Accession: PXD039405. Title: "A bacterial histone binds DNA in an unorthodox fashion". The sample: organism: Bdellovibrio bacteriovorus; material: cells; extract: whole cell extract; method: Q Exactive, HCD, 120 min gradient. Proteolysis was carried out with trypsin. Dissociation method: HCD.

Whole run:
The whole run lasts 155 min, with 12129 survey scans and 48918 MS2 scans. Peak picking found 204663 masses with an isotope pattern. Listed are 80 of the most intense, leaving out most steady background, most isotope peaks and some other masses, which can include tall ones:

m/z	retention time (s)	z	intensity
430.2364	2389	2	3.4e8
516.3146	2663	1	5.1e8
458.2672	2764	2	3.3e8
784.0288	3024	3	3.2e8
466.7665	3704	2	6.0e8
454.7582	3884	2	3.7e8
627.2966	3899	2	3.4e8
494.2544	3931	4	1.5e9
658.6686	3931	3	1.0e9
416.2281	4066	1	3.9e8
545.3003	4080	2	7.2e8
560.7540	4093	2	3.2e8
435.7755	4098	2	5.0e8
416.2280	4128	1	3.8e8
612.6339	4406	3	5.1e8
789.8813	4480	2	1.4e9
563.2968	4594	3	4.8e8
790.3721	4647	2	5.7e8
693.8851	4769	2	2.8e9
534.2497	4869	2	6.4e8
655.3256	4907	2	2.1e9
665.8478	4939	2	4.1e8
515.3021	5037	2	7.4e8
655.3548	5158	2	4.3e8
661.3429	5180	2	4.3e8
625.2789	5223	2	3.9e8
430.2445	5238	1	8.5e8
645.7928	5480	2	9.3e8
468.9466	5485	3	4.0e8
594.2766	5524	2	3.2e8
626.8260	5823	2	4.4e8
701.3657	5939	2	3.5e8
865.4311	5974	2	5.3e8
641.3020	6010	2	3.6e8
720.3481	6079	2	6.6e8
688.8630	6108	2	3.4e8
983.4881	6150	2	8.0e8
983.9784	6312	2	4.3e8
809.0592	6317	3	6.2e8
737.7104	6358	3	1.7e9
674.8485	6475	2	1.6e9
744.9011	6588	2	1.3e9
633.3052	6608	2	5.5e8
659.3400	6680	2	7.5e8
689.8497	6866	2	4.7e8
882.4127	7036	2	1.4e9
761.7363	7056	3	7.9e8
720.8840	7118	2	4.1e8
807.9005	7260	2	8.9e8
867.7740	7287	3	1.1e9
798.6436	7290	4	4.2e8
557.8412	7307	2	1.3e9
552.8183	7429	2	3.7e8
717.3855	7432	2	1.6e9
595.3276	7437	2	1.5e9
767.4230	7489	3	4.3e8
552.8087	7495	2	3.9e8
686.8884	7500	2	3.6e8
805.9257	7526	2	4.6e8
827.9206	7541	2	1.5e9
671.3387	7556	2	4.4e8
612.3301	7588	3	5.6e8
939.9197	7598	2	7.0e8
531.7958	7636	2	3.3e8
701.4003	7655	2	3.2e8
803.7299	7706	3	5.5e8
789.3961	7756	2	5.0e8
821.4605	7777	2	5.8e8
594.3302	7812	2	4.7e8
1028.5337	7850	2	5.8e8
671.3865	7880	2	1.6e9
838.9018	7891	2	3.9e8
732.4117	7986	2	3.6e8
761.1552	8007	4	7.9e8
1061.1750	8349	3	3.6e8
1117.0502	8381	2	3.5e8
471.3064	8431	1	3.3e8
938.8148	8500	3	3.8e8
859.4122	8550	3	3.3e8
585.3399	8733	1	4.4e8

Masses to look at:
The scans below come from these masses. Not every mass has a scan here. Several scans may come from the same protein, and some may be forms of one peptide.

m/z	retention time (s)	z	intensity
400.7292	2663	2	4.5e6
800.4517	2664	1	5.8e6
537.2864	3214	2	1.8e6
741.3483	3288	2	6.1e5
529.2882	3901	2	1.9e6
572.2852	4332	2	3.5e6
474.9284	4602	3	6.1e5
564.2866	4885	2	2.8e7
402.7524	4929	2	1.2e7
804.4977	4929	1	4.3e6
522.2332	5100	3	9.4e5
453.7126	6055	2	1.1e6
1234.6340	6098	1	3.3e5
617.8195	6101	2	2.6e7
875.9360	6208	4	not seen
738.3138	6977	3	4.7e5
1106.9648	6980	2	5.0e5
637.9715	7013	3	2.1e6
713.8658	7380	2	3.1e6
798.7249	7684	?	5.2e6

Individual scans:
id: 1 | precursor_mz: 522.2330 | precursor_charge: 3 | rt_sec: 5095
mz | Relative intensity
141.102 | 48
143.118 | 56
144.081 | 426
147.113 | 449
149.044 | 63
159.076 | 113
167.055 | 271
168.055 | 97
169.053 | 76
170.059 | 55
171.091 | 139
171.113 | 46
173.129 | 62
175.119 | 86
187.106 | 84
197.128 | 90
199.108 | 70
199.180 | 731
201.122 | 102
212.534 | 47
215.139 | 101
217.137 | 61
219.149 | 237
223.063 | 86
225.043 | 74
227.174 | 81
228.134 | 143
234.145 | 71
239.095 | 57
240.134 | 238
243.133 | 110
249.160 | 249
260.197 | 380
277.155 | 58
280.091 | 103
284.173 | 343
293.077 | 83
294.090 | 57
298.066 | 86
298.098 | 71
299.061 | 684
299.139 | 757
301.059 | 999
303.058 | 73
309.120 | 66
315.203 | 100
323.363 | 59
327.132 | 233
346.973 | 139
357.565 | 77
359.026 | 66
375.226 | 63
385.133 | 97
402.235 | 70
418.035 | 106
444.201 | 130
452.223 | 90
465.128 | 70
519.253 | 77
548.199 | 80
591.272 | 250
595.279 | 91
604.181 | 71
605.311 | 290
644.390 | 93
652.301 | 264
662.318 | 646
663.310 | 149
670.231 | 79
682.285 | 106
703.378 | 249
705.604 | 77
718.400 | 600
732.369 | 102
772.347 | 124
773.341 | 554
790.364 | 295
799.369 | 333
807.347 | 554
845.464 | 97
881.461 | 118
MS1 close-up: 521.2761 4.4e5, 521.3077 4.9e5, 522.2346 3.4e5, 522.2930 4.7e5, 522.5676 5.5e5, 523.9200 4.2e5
Proposed peptide: NPDGDYLQAFC(+57.02)HK
ID confidence: high, 99%
From: Exonuclease (B9G79_03145, A0A1Z3N582)
Fragment assignments: a3 (299.14), y5 (662.32), y6-NH3 (773.34), y1 (147.11), y2 (284.17), y6 (790.36), y4 (591.27), b3 (327.13), y3 (444.20), internal PDGD (385.13), y7²⁺ (452.22), internal PDGDY (548.20), b3-H2O (309.12)

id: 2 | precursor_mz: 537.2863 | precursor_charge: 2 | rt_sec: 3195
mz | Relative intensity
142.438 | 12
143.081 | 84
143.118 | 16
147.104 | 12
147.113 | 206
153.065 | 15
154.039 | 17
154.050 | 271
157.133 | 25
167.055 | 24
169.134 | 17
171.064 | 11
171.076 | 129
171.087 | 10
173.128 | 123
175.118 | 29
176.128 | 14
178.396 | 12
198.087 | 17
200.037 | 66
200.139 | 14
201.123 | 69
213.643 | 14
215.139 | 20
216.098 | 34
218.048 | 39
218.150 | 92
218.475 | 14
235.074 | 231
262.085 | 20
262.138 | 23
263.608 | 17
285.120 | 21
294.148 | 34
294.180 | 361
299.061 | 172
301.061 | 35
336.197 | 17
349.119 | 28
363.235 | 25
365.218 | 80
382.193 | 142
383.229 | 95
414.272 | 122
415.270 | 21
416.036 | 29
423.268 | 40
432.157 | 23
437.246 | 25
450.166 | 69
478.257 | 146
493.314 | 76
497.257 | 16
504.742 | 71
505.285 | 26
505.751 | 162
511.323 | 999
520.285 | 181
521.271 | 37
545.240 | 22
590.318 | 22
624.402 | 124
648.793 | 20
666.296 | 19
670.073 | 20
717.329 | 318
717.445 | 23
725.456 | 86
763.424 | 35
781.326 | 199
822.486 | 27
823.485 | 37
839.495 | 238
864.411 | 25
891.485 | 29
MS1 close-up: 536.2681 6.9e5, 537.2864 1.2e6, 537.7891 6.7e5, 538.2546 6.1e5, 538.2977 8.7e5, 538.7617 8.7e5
Proposed peptide: SM(+15.99)NTLPPVAK
ID confidence: high, 99%
From: Uncharacterized protein (Bd1320, Q6MND8)
Fragment assignments: y5 (511.32), internal PPV (294.18), y8 (839.50), b2 (235.07), y1 (147.11), b2-CH4SO (171.08), y6 (624.40), y4 (414.27), y2 (218.15), y7 (725.46), internal PPVA (365.22), b4 (450.17), y2-NH3 (201.12), b3 (349.12), precursor-CH4SO²⁺ (505.29), y7²⁺ (363.24), b4-H2O (432.16), b5-H2O (545.24), b3-CH4SO (285.12), y2-H2O (200.14)

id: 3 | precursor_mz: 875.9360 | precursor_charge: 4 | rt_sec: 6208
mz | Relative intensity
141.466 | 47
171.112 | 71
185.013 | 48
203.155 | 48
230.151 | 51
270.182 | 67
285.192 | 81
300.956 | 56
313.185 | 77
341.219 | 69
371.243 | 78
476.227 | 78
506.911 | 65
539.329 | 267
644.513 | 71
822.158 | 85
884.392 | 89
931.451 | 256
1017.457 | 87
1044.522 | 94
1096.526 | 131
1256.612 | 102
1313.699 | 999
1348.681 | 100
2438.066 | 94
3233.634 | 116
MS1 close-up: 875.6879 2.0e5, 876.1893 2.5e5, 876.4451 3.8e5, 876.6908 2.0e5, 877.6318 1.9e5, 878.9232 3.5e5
Proposed peptide: none found

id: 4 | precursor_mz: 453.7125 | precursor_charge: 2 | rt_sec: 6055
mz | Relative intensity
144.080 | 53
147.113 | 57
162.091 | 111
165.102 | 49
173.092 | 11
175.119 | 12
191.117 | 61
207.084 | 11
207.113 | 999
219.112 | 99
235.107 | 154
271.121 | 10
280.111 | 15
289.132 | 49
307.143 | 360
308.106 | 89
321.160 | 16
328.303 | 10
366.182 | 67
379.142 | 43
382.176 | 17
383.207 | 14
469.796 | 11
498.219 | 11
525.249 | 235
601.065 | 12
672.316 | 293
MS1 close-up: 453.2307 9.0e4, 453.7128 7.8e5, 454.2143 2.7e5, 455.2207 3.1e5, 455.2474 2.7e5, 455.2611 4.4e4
Proposed peptide: SFFAFC(+57.02)K
ID confidence: fairly high, 95%
From: Uncharacterized protein (Bd1320, Q6MND8)
Fragment assignments: a2 (207.11), y2 (307.14), y5 (672.32), y4 (525.25), b2 (235.11), internal FA (219.11), internal FC(+57.02) (308.11), internal FFA (366.18), internal FA-CO (191.12), y1 (147.11), y2-H2O (289.13), internal AFC(+57.02) (379.14), b3 (382.18), internal FC(+57.02)-CO (280.11)

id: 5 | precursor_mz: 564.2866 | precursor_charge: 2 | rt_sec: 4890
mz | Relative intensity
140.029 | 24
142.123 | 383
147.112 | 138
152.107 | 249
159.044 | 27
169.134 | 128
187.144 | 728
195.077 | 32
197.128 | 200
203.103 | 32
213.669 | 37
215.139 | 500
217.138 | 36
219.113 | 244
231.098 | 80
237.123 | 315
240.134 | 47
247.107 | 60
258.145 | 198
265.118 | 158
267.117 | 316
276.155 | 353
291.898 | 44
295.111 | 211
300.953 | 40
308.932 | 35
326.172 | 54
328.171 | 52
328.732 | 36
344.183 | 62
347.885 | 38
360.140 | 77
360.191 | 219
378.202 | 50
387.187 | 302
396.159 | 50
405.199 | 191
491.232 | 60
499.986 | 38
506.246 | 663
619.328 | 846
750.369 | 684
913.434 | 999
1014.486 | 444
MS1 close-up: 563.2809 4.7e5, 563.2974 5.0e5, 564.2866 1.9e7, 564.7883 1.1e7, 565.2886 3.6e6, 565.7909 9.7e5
Proposed peptide: LTYMLTEEK
ID confidence: medium, 70%
Other candidates: LTYMITEEK - very low, 25%
I/L variants: identical fragment masses.
From: Trigger factor (tig, Q6MH01)
Fragment assignments, taking the likeliest candidate: y7 (913.43), y5 (619.33), a2 (187.14), y6 (750.37), y4 (506.25), b2 (215.14), y8 (1014.49), y2 (276.16), internal YM-CO (267.12), internal TY-CO (237.12), y3-H2O (387.19), b3-H2O (360.19), internal YM (295.11), b2-H2O (197.13), y2-H2O (258.15), y3 (405.20), internal TY (265.12), y1 (147.11), internal TE (231.10), internal TEE (360.14), internal LTE (344.18), b4-H2O (491.23), internal TY-H2O (247.11), internal LTE-H2O (326.17), internal TYM (396.16), b3 (378.20), internal TE-CO (203.10)

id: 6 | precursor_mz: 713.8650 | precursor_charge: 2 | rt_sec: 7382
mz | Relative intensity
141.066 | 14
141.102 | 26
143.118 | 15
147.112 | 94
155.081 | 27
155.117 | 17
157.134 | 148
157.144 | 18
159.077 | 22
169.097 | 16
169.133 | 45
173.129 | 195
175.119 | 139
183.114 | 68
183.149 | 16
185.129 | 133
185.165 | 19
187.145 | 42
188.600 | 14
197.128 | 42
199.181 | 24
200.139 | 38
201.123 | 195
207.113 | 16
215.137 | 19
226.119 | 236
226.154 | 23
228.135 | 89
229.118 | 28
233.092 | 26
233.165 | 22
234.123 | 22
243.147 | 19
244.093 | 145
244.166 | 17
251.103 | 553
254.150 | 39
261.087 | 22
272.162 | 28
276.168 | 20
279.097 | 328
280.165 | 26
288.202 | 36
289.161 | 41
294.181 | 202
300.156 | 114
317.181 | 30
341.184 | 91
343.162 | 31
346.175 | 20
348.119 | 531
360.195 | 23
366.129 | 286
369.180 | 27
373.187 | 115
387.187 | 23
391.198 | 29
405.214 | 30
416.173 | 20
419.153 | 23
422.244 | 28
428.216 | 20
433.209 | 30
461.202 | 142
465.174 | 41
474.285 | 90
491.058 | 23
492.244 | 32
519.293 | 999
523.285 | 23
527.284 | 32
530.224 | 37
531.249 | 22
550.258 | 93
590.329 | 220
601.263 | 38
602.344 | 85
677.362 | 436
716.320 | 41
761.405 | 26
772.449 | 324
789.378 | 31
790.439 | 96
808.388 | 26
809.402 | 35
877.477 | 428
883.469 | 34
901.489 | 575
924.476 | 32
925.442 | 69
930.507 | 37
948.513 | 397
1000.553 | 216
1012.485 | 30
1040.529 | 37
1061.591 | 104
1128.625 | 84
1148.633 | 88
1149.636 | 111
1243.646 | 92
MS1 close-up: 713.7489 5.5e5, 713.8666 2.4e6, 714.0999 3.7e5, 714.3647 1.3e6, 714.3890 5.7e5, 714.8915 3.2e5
Proposed peptide: DYSLASLSAPQFK
ID confidence: high, 99%
From: Exonuclease (B9G79_03145, A0A1Z3N582)
Fragment assignments: y4 (519.29), a2 (251.10), b3-H2O (348.12), y6 (677.36), y8 (877.48), y9 (948.51), b2 (279.10), b3 (366.13), internal PQ (226.12), y5 (590.33), y2 (294.18), internal SL (201.12), internal SL-CO (173.13), internal LA-CO (157.13), b4-H2O (461.20), internal LA (185.13), internal PQF (373.19), y11 M+1 (1149.64), y10 (1061.59), y7 (790.44), y1 (147.11), y11 (1148.63), internal SL-H2O (183.11), internal SLA-H2O (254.15), y9-H2O (930.51), y3-NH3 (405.21), y3 (422.24), internal SLA (272.16), internal AP-CO (141.10), b2-H2O (261.09), internal AS (159.08), internal AP (169.10), internal AS-H2O (141.07)

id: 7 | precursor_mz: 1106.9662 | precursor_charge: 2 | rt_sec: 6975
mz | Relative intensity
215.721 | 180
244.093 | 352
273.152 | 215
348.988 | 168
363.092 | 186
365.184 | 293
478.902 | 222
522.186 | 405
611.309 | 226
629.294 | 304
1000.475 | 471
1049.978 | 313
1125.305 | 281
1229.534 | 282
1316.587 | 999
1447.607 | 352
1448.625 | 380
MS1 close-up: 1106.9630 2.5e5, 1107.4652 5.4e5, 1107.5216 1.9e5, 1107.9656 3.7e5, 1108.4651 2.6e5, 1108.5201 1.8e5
Proposed peptide: NEYDMLMSNDGAATATYSMK
ID confidence: fairly high, 90%
From: Uncharacterized protein (Bd1320, Q6MND8)
Fragment assignments: y13 (1316.59), y10 (1000.48), b4 (522.19), b2 (244.09), y14 (1447.61), y5 (629.29), y3 (365.18), y12 (1229.53)

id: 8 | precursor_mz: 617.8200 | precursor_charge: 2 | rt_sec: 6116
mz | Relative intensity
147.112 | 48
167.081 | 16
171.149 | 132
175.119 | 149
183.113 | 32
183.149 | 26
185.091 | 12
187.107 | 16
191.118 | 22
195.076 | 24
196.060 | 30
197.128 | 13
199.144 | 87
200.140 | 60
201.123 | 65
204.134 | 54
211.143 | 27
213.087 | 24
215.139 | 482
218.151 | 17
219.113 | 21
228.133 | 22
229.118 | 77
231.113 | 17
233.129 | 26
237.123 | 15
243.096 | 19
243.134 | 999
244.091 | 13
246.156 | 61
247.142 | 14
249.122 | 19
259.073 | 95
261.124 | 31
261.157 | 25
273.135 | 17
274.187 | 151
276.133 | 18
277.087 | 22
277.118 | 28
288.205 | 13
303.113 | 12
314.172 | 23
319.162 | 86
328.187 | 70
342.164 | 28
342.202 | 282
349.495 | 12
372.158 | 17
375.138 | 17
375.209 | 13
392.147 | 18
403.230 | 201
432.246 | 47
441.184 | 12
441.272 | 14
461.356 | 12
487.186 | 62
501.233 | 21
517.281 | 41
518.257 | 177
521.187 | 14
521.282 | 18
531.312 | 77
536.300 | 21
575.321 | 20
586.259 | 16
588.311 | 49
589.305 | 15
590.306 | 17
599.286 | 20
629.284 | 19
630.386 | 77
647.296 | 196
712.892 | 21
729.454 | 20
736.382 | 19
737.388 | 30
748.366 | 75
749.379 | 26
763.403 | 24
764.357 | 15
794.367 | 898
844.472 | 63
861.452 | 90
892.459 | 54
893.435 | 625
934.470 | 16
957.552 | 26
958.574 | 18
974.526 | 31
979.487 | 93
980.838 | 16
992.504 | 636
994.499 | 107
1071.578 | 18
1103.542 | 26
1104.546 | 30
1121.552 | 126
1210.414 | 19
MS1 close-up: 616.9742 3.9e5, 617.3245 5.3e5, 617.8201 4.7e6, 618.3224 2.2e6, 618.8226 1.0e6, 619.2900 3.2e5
Proposed peptide: IEVVFEDEVR
ID confidence: high, 99%
From: Uncharacterized protein (Bd1320, Q6MND8)
Fragment assignments: b2 (243.13), y6 (794.37), y8 (992.50), y7 (893.44), a2 (215.14), b3 (342.20), y3 (403.23), y5 (647.30), y4 (518.26), y2 (274.19), y1 (175.12), internal VV-CO (171.15), y9 (1121.55), internal VV (199.14), internal EV (229.12), internal EVV (328.19), internal EV-CO (201.12), y9-H2O M+1 (1104.55), internal FE (277.12), y9-H2O (1103.54), y4-NH3 (501.23), y5-H2O (629.28), internal FE-CO (249.12), internal FED (392.15), b4 (441.27), internal FEDE (521.19), internal VF (247.14)

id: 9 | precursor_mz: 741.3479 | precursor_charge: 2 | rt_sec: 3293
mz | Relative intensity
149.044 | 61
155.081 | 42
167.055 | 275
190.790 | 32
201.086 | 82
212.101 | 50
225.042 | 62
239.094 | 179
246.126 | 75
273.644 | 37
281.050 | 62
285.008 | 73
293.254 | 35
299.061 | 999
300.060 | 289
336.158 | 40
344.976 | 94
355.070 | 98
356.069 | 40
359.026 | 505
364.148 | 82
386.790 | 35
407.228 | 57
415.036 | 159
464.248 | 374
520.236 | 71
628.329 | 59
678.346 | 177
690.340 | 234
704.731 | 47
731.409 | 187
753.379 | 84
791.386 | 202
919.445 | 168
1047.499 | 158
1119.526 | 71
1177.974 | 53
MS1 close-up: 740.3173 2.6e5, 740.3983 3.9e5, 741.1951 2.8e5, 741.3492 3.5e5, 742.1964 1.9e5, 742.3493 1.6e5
Proposed peptide: AEYAQQTGIEESR
ID confidence: high, 99%
From: Trigger factor (tig, Q6MH01)
Fragment assignments: y6 (690.34), y7 (791.39), y8 (919.45), y9 (1047.50), b2 (201.09), b3 (364.15), y4 (520.24), a3 (336.16)

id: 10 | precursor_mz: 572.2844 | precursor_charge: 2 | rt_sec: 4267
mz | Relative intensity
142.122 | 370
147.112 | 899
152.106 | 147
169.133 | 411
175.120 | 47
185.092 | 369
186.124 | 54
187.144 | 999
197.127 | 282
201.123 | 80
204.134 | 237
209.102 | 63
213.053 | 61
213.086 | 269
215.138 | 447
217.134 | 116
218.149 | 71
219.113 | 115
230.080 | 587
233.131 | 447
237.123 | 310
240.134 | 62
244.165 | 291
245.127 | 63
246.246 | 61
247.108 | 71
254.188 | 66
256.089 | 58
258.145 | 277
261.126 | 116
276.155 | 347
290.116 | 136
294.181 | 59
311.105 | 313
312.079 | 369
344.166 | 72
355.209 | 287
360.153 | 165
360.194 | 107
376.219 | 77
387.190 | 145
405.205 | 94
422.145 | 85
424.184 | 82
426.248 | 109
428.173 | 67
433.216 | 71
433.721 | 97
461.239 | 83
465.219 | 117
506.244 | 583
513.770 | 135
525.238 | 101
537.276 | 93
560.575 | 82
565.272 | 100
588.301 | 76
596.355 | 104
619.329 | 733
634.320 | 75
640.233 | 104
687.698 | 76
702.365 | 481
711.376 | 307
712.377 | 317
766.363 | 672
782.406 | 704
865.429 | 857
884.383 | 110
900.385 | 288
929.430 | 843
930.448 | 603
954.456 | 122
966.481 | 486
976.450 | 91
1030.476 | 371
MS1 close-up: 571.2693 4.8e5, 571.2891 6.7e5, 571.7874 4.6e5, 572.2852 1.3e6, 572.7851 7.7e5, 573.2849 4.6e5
Proposed peptide: LTYM(+15.99)LTEEK
ID confidence: medium, 70%
Other candidates: LTYM(+15.99)ITEEK - very low, 25%
I/L variants: identical fragment masses.
From: Trigger factor (tig, Q6MH01)
Fragment assignments, taking the likeliest candidate: a2 (187.14), y1 (147.11), y7-CH4SO (865.43), y7 (929.43), y5 (619.33), y6 (766.36), y4 (506.24), y8-CH4SO (966.48), y6-CH4SO (702.37), b2 (215.14), y8 (1030.48), y2 (276.16), b2-H2O (197.13), y2-H2O (258.15), y3-H2O (387.19), y7²⁺ (465.22), b3-H2O (360.19), b4 (525.24), b4-CH4SO (461.24), y7-CH4SO²⁺ (433.22)
Probably mixed in: DPFADGLAHAK, charge 2, m/z 571.29; its peaks: b2 (213.09), y2 (218.15), y3 (355.21), b3 (360.15), y4 (426.25), y6 (596.36), y7 (711.38)

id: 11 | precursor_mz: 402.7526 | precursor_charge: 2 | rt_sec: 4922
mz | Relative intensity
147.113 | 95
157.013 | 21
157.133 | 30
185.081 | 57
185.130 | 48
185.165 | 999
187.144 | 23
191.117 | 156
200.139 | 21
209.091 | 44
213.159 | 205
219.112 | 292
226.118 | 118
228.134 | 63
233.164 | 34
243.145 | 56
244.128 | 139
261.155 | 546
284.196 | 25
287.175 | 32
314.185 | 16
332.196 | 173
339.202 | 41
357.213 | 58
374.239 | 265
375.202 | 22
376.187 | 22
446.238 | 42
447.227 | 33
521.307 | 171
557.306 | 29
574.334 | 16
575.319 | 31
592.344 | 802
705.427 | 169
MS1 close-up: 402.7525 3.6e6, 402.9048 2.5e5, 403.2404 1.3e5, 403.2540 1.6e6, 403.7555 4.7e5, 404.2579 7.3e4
Proposed peptide: VIAFLNK
ID confidence: high, 99%
From: Trigger factor (tig, Q6MH01)
Fragment assignments: a2 (185.17), y5 (592.34), y2 (261.16), internal AF (219.11), y3 (374.24), b2 (213.16), internal IAF (332.20), y4 (521.31), y6 (705.43), internal AF-CO (191.12), y2-NH3 (244.13), y1 (147.11), internal LN (228.13), y3-NH3 (357.21), y2-H2O (243.15), internal IA (185.13), internal AFLN (446.24), y5-NH3 (575.32), internal IA-CO (157.13), b3 (284.20), internal FLN (375.20), internal LN-CO (200.14)

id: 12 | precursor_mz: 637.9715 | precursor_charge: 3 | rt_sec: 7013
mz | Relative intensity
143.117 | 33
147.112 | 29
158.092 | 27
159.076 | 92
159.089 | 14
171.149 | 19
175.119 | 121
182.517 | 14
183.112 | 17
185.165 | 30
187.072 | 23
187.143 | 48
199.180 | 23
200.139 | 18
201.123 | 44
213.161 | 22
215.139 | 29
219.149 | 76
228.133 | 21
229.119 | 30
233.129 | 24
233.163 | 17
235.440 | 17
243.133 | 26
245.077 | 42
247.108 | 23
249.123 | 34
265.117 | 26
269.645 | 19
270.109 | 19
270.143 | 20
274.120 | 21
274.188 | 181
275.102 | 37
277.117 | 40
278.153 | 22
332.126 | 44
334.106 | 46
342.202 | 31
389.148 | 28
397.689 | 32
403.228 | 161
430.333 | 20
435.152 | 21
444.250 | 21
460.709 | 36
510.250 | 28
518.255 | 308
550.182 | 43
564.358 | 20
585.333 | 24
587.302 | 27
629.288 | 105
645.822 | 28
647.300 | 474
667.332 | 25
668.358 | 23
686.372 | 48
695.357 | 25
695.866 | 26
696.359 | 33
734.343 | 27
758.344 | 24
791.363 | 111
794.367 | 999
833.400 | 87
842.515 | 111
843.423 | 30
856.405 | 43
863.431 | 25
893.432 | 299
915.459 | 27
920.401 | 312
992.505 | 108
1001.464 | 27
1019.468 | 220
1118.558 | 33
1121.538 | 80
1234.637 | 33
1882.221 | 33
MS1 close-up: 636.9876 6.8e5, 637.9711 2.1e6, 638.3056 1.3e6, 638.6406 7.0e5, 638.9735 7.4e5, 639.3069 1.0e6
Relative to scan 8, the neutral mass is about 677.27 Da heavier. Shared peaks include that scan's y2, y3, y4, y5, y6, y7, y8 and y9. Shifted by that mass: that scan's b2 to 920.40 (b8 here), b3 to 1019.47 (b9 here), b4 to 1118.56 (b10 here).
Proposed peptide: DAM(+15.99)TDKIEVVFEDEVR
ID confidence: high, 99%
From: Uncharacterized protein (Bd1320, Q6MND8)
Fragment assignments: y6 (794.37), y5 (647.30), b8 (920.40), y4 (518.26), y7 (893.43), b9 (1019.47), y2 (274.19), y3 (403.23), y1 (175.12), b7 (791.36), y8 (992.51), y5-H2O (629.29), a2 (159.08), y9 (1121.54), b3 (334.11), internal EV-CO (201.12), b8-CH4SO (856.41), b5 (550.18), internal ED (245.08), internal FE (277.12), b8²⁺ (460.71), internal FE-CO (249.12), y10 (1234.64), b10 (1118.56), y6²⁺ (397.69), internal IEV (342.20), internal EV (229.12), internal IE-CO (215.14), b9-H2O (1001.46), y1-NH3 (158.09), internal IE (243.13), y14²⁺ (863.43), b2 (187.07), b4 (435.15), b3-CH4SO (270.11)

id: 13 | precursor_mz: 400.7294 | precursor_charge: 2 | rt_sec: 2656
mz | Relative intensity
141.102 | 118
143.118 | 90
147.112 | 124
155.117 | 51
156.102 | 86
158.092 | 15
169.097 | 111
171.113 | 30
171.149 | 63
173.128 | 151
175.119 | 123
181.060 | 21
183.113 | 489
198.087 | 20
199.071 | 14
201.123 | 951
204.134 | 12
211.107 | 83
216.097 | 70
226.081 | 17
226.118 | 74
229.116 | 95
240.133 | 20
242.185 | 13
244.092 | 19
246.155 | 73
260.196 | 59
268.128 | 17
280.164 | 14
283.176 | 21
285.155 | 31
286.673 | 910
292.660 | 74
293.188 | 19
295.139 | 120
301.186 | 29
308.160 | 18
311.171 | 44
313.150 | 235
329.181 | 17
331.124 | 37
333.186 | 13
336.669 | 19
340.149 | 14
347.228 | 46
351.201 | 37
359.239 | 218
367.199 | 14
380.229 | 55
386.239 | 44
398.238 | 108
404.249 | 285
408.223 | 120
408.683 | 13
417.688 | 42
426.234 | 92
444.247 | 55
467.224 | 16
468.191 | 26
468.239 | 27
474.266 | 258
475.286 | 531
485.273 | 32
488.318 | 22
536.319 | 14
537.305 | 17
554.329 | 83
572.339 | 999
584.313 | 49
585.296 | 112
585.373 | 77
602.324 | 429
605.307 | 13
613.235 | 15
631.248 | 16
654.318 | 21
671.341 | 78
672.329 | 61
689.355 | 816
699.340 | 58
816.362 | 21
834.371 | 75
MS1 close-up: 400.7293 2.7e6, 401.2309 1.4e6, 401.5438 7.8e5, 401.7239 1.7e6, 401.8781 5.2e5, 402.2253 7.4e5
Proposed peptide: EVPAGSLK
ID confidence: high, 99%
From: Trigger factor (tig, Q6MH01)
Fragment assignments: y6 (572.34), a2 (201.12), y6²⁺ (286.67), y5 (475.29), y4 (404.25), internal PAGS (313.15), y1 (147.11), internal PA-CO (141.10), internal PA (169.10), b2 (229.12), internal PAGSL (426.23), b2-H2O (211.11), y6-H2O (554.33), internal PAG (226.12), internal AGS (216.10), y2 (260.20), y3 (347.23), y4-H2O (386.24), internal AGS-H2O (198.09), b3-H2O (308.16), internal AGSL (329.18), y2-H2O (242.19)

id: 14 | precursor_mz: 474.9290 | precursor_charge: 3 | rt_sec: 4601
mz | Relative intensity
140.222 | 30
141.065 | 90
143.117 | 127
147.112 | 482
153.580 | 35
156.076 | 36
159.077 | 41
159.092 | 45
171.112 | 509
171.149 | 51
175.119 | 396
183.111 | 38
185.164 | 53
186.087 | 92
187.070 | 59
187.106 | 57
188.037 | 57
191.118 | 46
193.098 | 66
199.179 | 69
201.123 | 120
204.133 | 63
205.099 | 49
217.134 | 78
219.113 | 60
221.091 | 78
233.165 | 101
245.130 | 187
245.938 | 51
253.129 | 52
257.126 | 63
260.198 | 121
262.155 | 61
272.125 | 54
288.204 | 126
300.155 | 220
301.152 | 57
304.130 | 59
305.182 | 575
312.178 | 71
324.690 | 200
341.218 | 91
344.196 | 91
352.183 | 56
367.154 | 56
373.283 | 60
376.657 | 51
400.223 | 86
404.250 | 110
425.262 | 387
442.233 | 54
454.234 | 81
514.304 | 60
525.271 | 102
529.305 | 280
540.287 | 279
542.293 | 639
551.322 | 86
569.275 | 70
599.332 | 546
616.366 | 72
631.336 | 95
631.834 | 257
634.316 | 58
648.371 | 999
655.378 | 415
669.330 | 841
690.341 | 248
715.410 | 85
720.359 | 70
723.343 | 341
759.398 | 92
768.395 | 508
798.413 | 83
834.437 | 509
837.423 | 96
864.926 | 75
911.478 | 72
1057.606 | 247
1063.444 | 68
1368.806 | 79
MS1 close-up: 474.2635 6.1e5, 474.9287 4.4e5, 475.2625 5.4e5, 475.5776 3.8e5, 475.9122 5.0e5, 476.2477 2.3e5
Proposed peptide: KGDVAAIVEDLHR
ID confidence: high, 99%
From: N-acetylmuramoyl-L-alanine amidase (amiC, Q6MJS0)
Fragment assignments: y5 (669.33), b6 (542.29), y6 (768.40), b7 (655.38), y1 (175.12), y3 (425.26), y4 (540.29), b6-NH3 (525.27), b4 (400.22), b5-NH3 (454.23), y2 (312.18), b3 (301.15), internal GDV (272.13)

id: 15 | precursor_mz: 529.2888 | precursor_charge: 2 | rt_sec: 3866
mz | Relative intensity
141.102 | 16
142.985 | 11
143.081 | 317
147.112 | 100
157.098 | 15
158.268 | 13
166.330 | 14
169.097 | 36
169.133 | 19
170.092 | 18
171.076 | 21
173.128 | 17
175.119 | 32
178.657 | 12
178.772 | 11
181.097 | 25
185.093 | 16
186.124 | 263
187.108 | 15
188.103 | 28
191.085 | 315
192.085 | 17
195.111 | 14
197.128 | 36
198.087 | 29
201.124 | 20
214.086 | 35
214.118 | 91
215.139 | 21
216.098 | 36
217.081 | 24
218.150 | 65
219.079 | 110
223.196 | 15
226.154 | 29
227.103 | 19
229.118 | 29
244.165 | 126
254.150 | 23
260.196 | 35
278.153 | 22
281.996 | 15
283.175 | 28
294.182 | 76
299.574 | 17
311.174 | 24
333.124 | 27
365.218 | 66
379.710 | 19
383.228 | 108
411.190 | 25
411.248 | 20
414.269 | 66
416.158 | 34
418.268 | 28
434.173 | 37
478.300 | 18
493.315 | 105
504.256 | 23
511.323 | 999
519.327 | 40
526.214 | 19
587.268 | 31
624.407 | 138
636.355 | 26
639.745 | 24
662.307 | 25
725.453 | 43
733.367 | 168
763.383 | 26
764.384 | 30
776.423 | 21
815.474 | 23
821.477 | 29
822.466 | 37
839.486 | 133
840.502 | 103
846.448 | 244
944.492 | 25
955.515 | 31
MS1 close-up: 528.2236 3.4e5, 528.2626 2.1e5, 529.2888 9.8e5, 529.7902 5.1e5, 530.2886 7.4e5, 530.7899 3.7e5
Against scan 2, this peptide measures about 15.99 Da lighter. The peaks in common include scan 2's y1, y2, y4, y5, y6, y7 and y8. Moved by the same mass: that scan's b2 to 219.08, b3 to 333.12, b4 to 434.17.
Proposed peptide: SMNTLPPVAK
ID confidence: high, 99%
From: Uncharacterized protein (Bd1320, Q6MND8)
Fragment assignments: y5 (511.32), a2 (191.09), y6 (624.41), y8 (839.49), b2 (219.08), y1 (147.11), internal PPV (294.18), internal PPVA (365.22), y4 (414.27), y2 (218.15), y7 (725.45), b4 (434.17), y8-NH3 (822.47), internal PV (197.13), internal NT (216.10), b4-H2O (416.16), internal NT-H2O (198.09), y8-H2O (821.48), internal NT-CO (188.10), b3 (333.12), internal TL (215.14), y8-H2O²⁺ (411.25), y2-NH3 (201.12), internal PV-CO (169.13), internal PP (195.11)

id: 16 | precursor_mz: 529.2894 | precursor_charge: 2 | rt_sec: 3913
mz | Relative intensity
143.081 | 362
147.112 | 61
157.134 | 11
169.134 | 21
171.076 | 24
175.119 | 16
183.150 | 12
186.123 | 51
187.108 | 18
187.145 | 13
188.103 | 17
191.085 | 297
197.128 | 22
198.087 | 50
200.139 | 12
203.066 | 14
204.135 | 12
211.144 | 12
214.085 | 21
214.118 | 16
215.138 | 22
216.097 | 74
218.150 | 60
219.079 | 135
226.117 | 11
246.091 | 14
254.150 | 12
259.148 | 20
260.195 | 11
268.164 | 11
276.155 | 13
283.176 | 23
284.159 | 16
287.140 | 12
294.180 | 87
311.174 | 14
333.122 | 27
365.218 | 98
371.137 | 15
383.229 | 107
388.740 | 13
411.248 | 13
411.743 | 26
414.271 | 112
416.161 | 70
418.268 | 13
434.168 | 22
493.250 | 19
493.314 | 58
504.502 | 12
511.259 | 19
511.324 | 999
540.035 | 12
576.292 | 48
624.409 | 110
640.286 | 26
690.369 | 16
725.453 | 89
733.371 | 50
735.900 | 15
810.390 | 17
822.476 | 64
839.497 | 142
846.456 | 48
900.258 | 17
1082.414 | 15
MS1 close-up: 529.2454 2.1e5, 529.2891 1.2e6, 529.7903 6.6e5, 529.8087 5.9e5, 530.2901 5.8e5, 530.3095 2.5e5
Same precursor as scan 15. Shared peaks include that scan's b4, y1, y2, y4, y5, y6, y7 and y8.
Proposed peptide: SMNTLPPVAK
ID confidence: high, 99%
From: Uncharacterized protein (Bd1320, Q6MND8)
Fragment assignments: y5 (511.32), a2 (191.09), y8 (839.50), b2 (219.08), y4 (414.27), y6 (624.41), internal PPVA (365.22), y7 (725.45), internal PPV (294.18), internal NT (216.10), b4-H2O (416.16), y8-NH3 (822.48), y1 (147.11), y2 (218.15), internal NT-H2O (198.09), b3 (333.12), y8-NH3²⁺ (411.74), internal TL (215.14), internal PV (197.13), b4 (434.17), internal PV-CO (169.13), internal NT-CO (188.10), internal MN (246.09), internal TL-CO (187.15), y8-H2O²⁺ (411.25), internal LP-CO (183.15), internal LP (211.14), y2-H2O (200.14), internal PVA (268.16)

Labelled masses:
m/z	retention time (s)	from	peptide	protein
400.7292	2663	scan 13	EVPAGSLK	tig
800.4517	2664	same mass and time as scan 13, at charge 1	EVPAGSLK	tig
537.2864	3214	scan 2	SM(+15.99)NTLPPVAK	Uncharacterized protein (Q6MND8)
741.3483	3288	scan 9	AEYAQQTGIEESR	tig
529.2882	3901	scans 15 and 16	SMNTLPPVAK	Uncharacterized protein (Q6MND8)
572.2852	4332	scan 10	LTYM(+15.99)LTEEK (I or L uncertain)	tig
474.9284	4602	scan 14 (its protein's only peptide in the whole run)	KGDVAAIVEDLHR	amiC (rests on one peptide)
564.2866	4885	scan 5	LTYMLTEEK (I or L uncertain)	tig
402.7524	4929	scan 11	VIAFLNK	tig
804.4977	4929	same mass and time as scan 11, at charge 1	VIAFLNK	tig
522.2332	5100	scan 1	NPDGDYLQAFC(+57.02)HK	Exonuclease (A0A1Z3N582)
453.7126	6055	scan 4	SFFAFC(+57.02)K	Uncharacterized protein (Q6MND8)
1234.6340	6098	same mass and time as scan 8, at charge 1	IEVVFEDEVR	Uncharacterized protein (Q6MND8)
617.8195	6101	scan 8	IEVVFEDEVR	Uncharacterized protein (Q6MND8)
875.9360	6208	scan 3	unassigned	-
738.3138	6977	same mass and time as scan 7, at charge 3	NEYDMLMSNDGAATATYSMK	Uncharacterized protein (Q6MND8)
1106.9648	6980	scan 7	NEYDMLMSNDGAATATYSMK	Uncharacterized protein (Q6MND8)
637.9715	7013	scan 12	DAM(+15.99)TDKIEVVFEDEVR	Uncharacterized protein (Q6MND8)
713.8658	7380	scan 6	DYSLASLSAPQFK	Exonuclease (A0A1Z3N582)
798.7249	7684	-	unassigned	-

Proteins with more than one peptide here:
- Scans 1 and 6: 2 peptides of Exonuclease (B9G79_03145, A0A1Z3N582). These scans cover residues 196-208 and 244-256 of its 276 residues.
- Scans 2, 4, 7, 8, 12, 15 and 16: 5 peptides of Uncharacterized protein (Bd1320, Q6MND8). These scans cover residues 2-18, 84-103 and 124-139 of its 146 residues.
- Scans 5, 9, 10, 11 and 13: 4 peptides of Trigger factor (tig, Q6MH01). These scans cover residues 379-391, 405-420 and 426-433 of its 437 residues.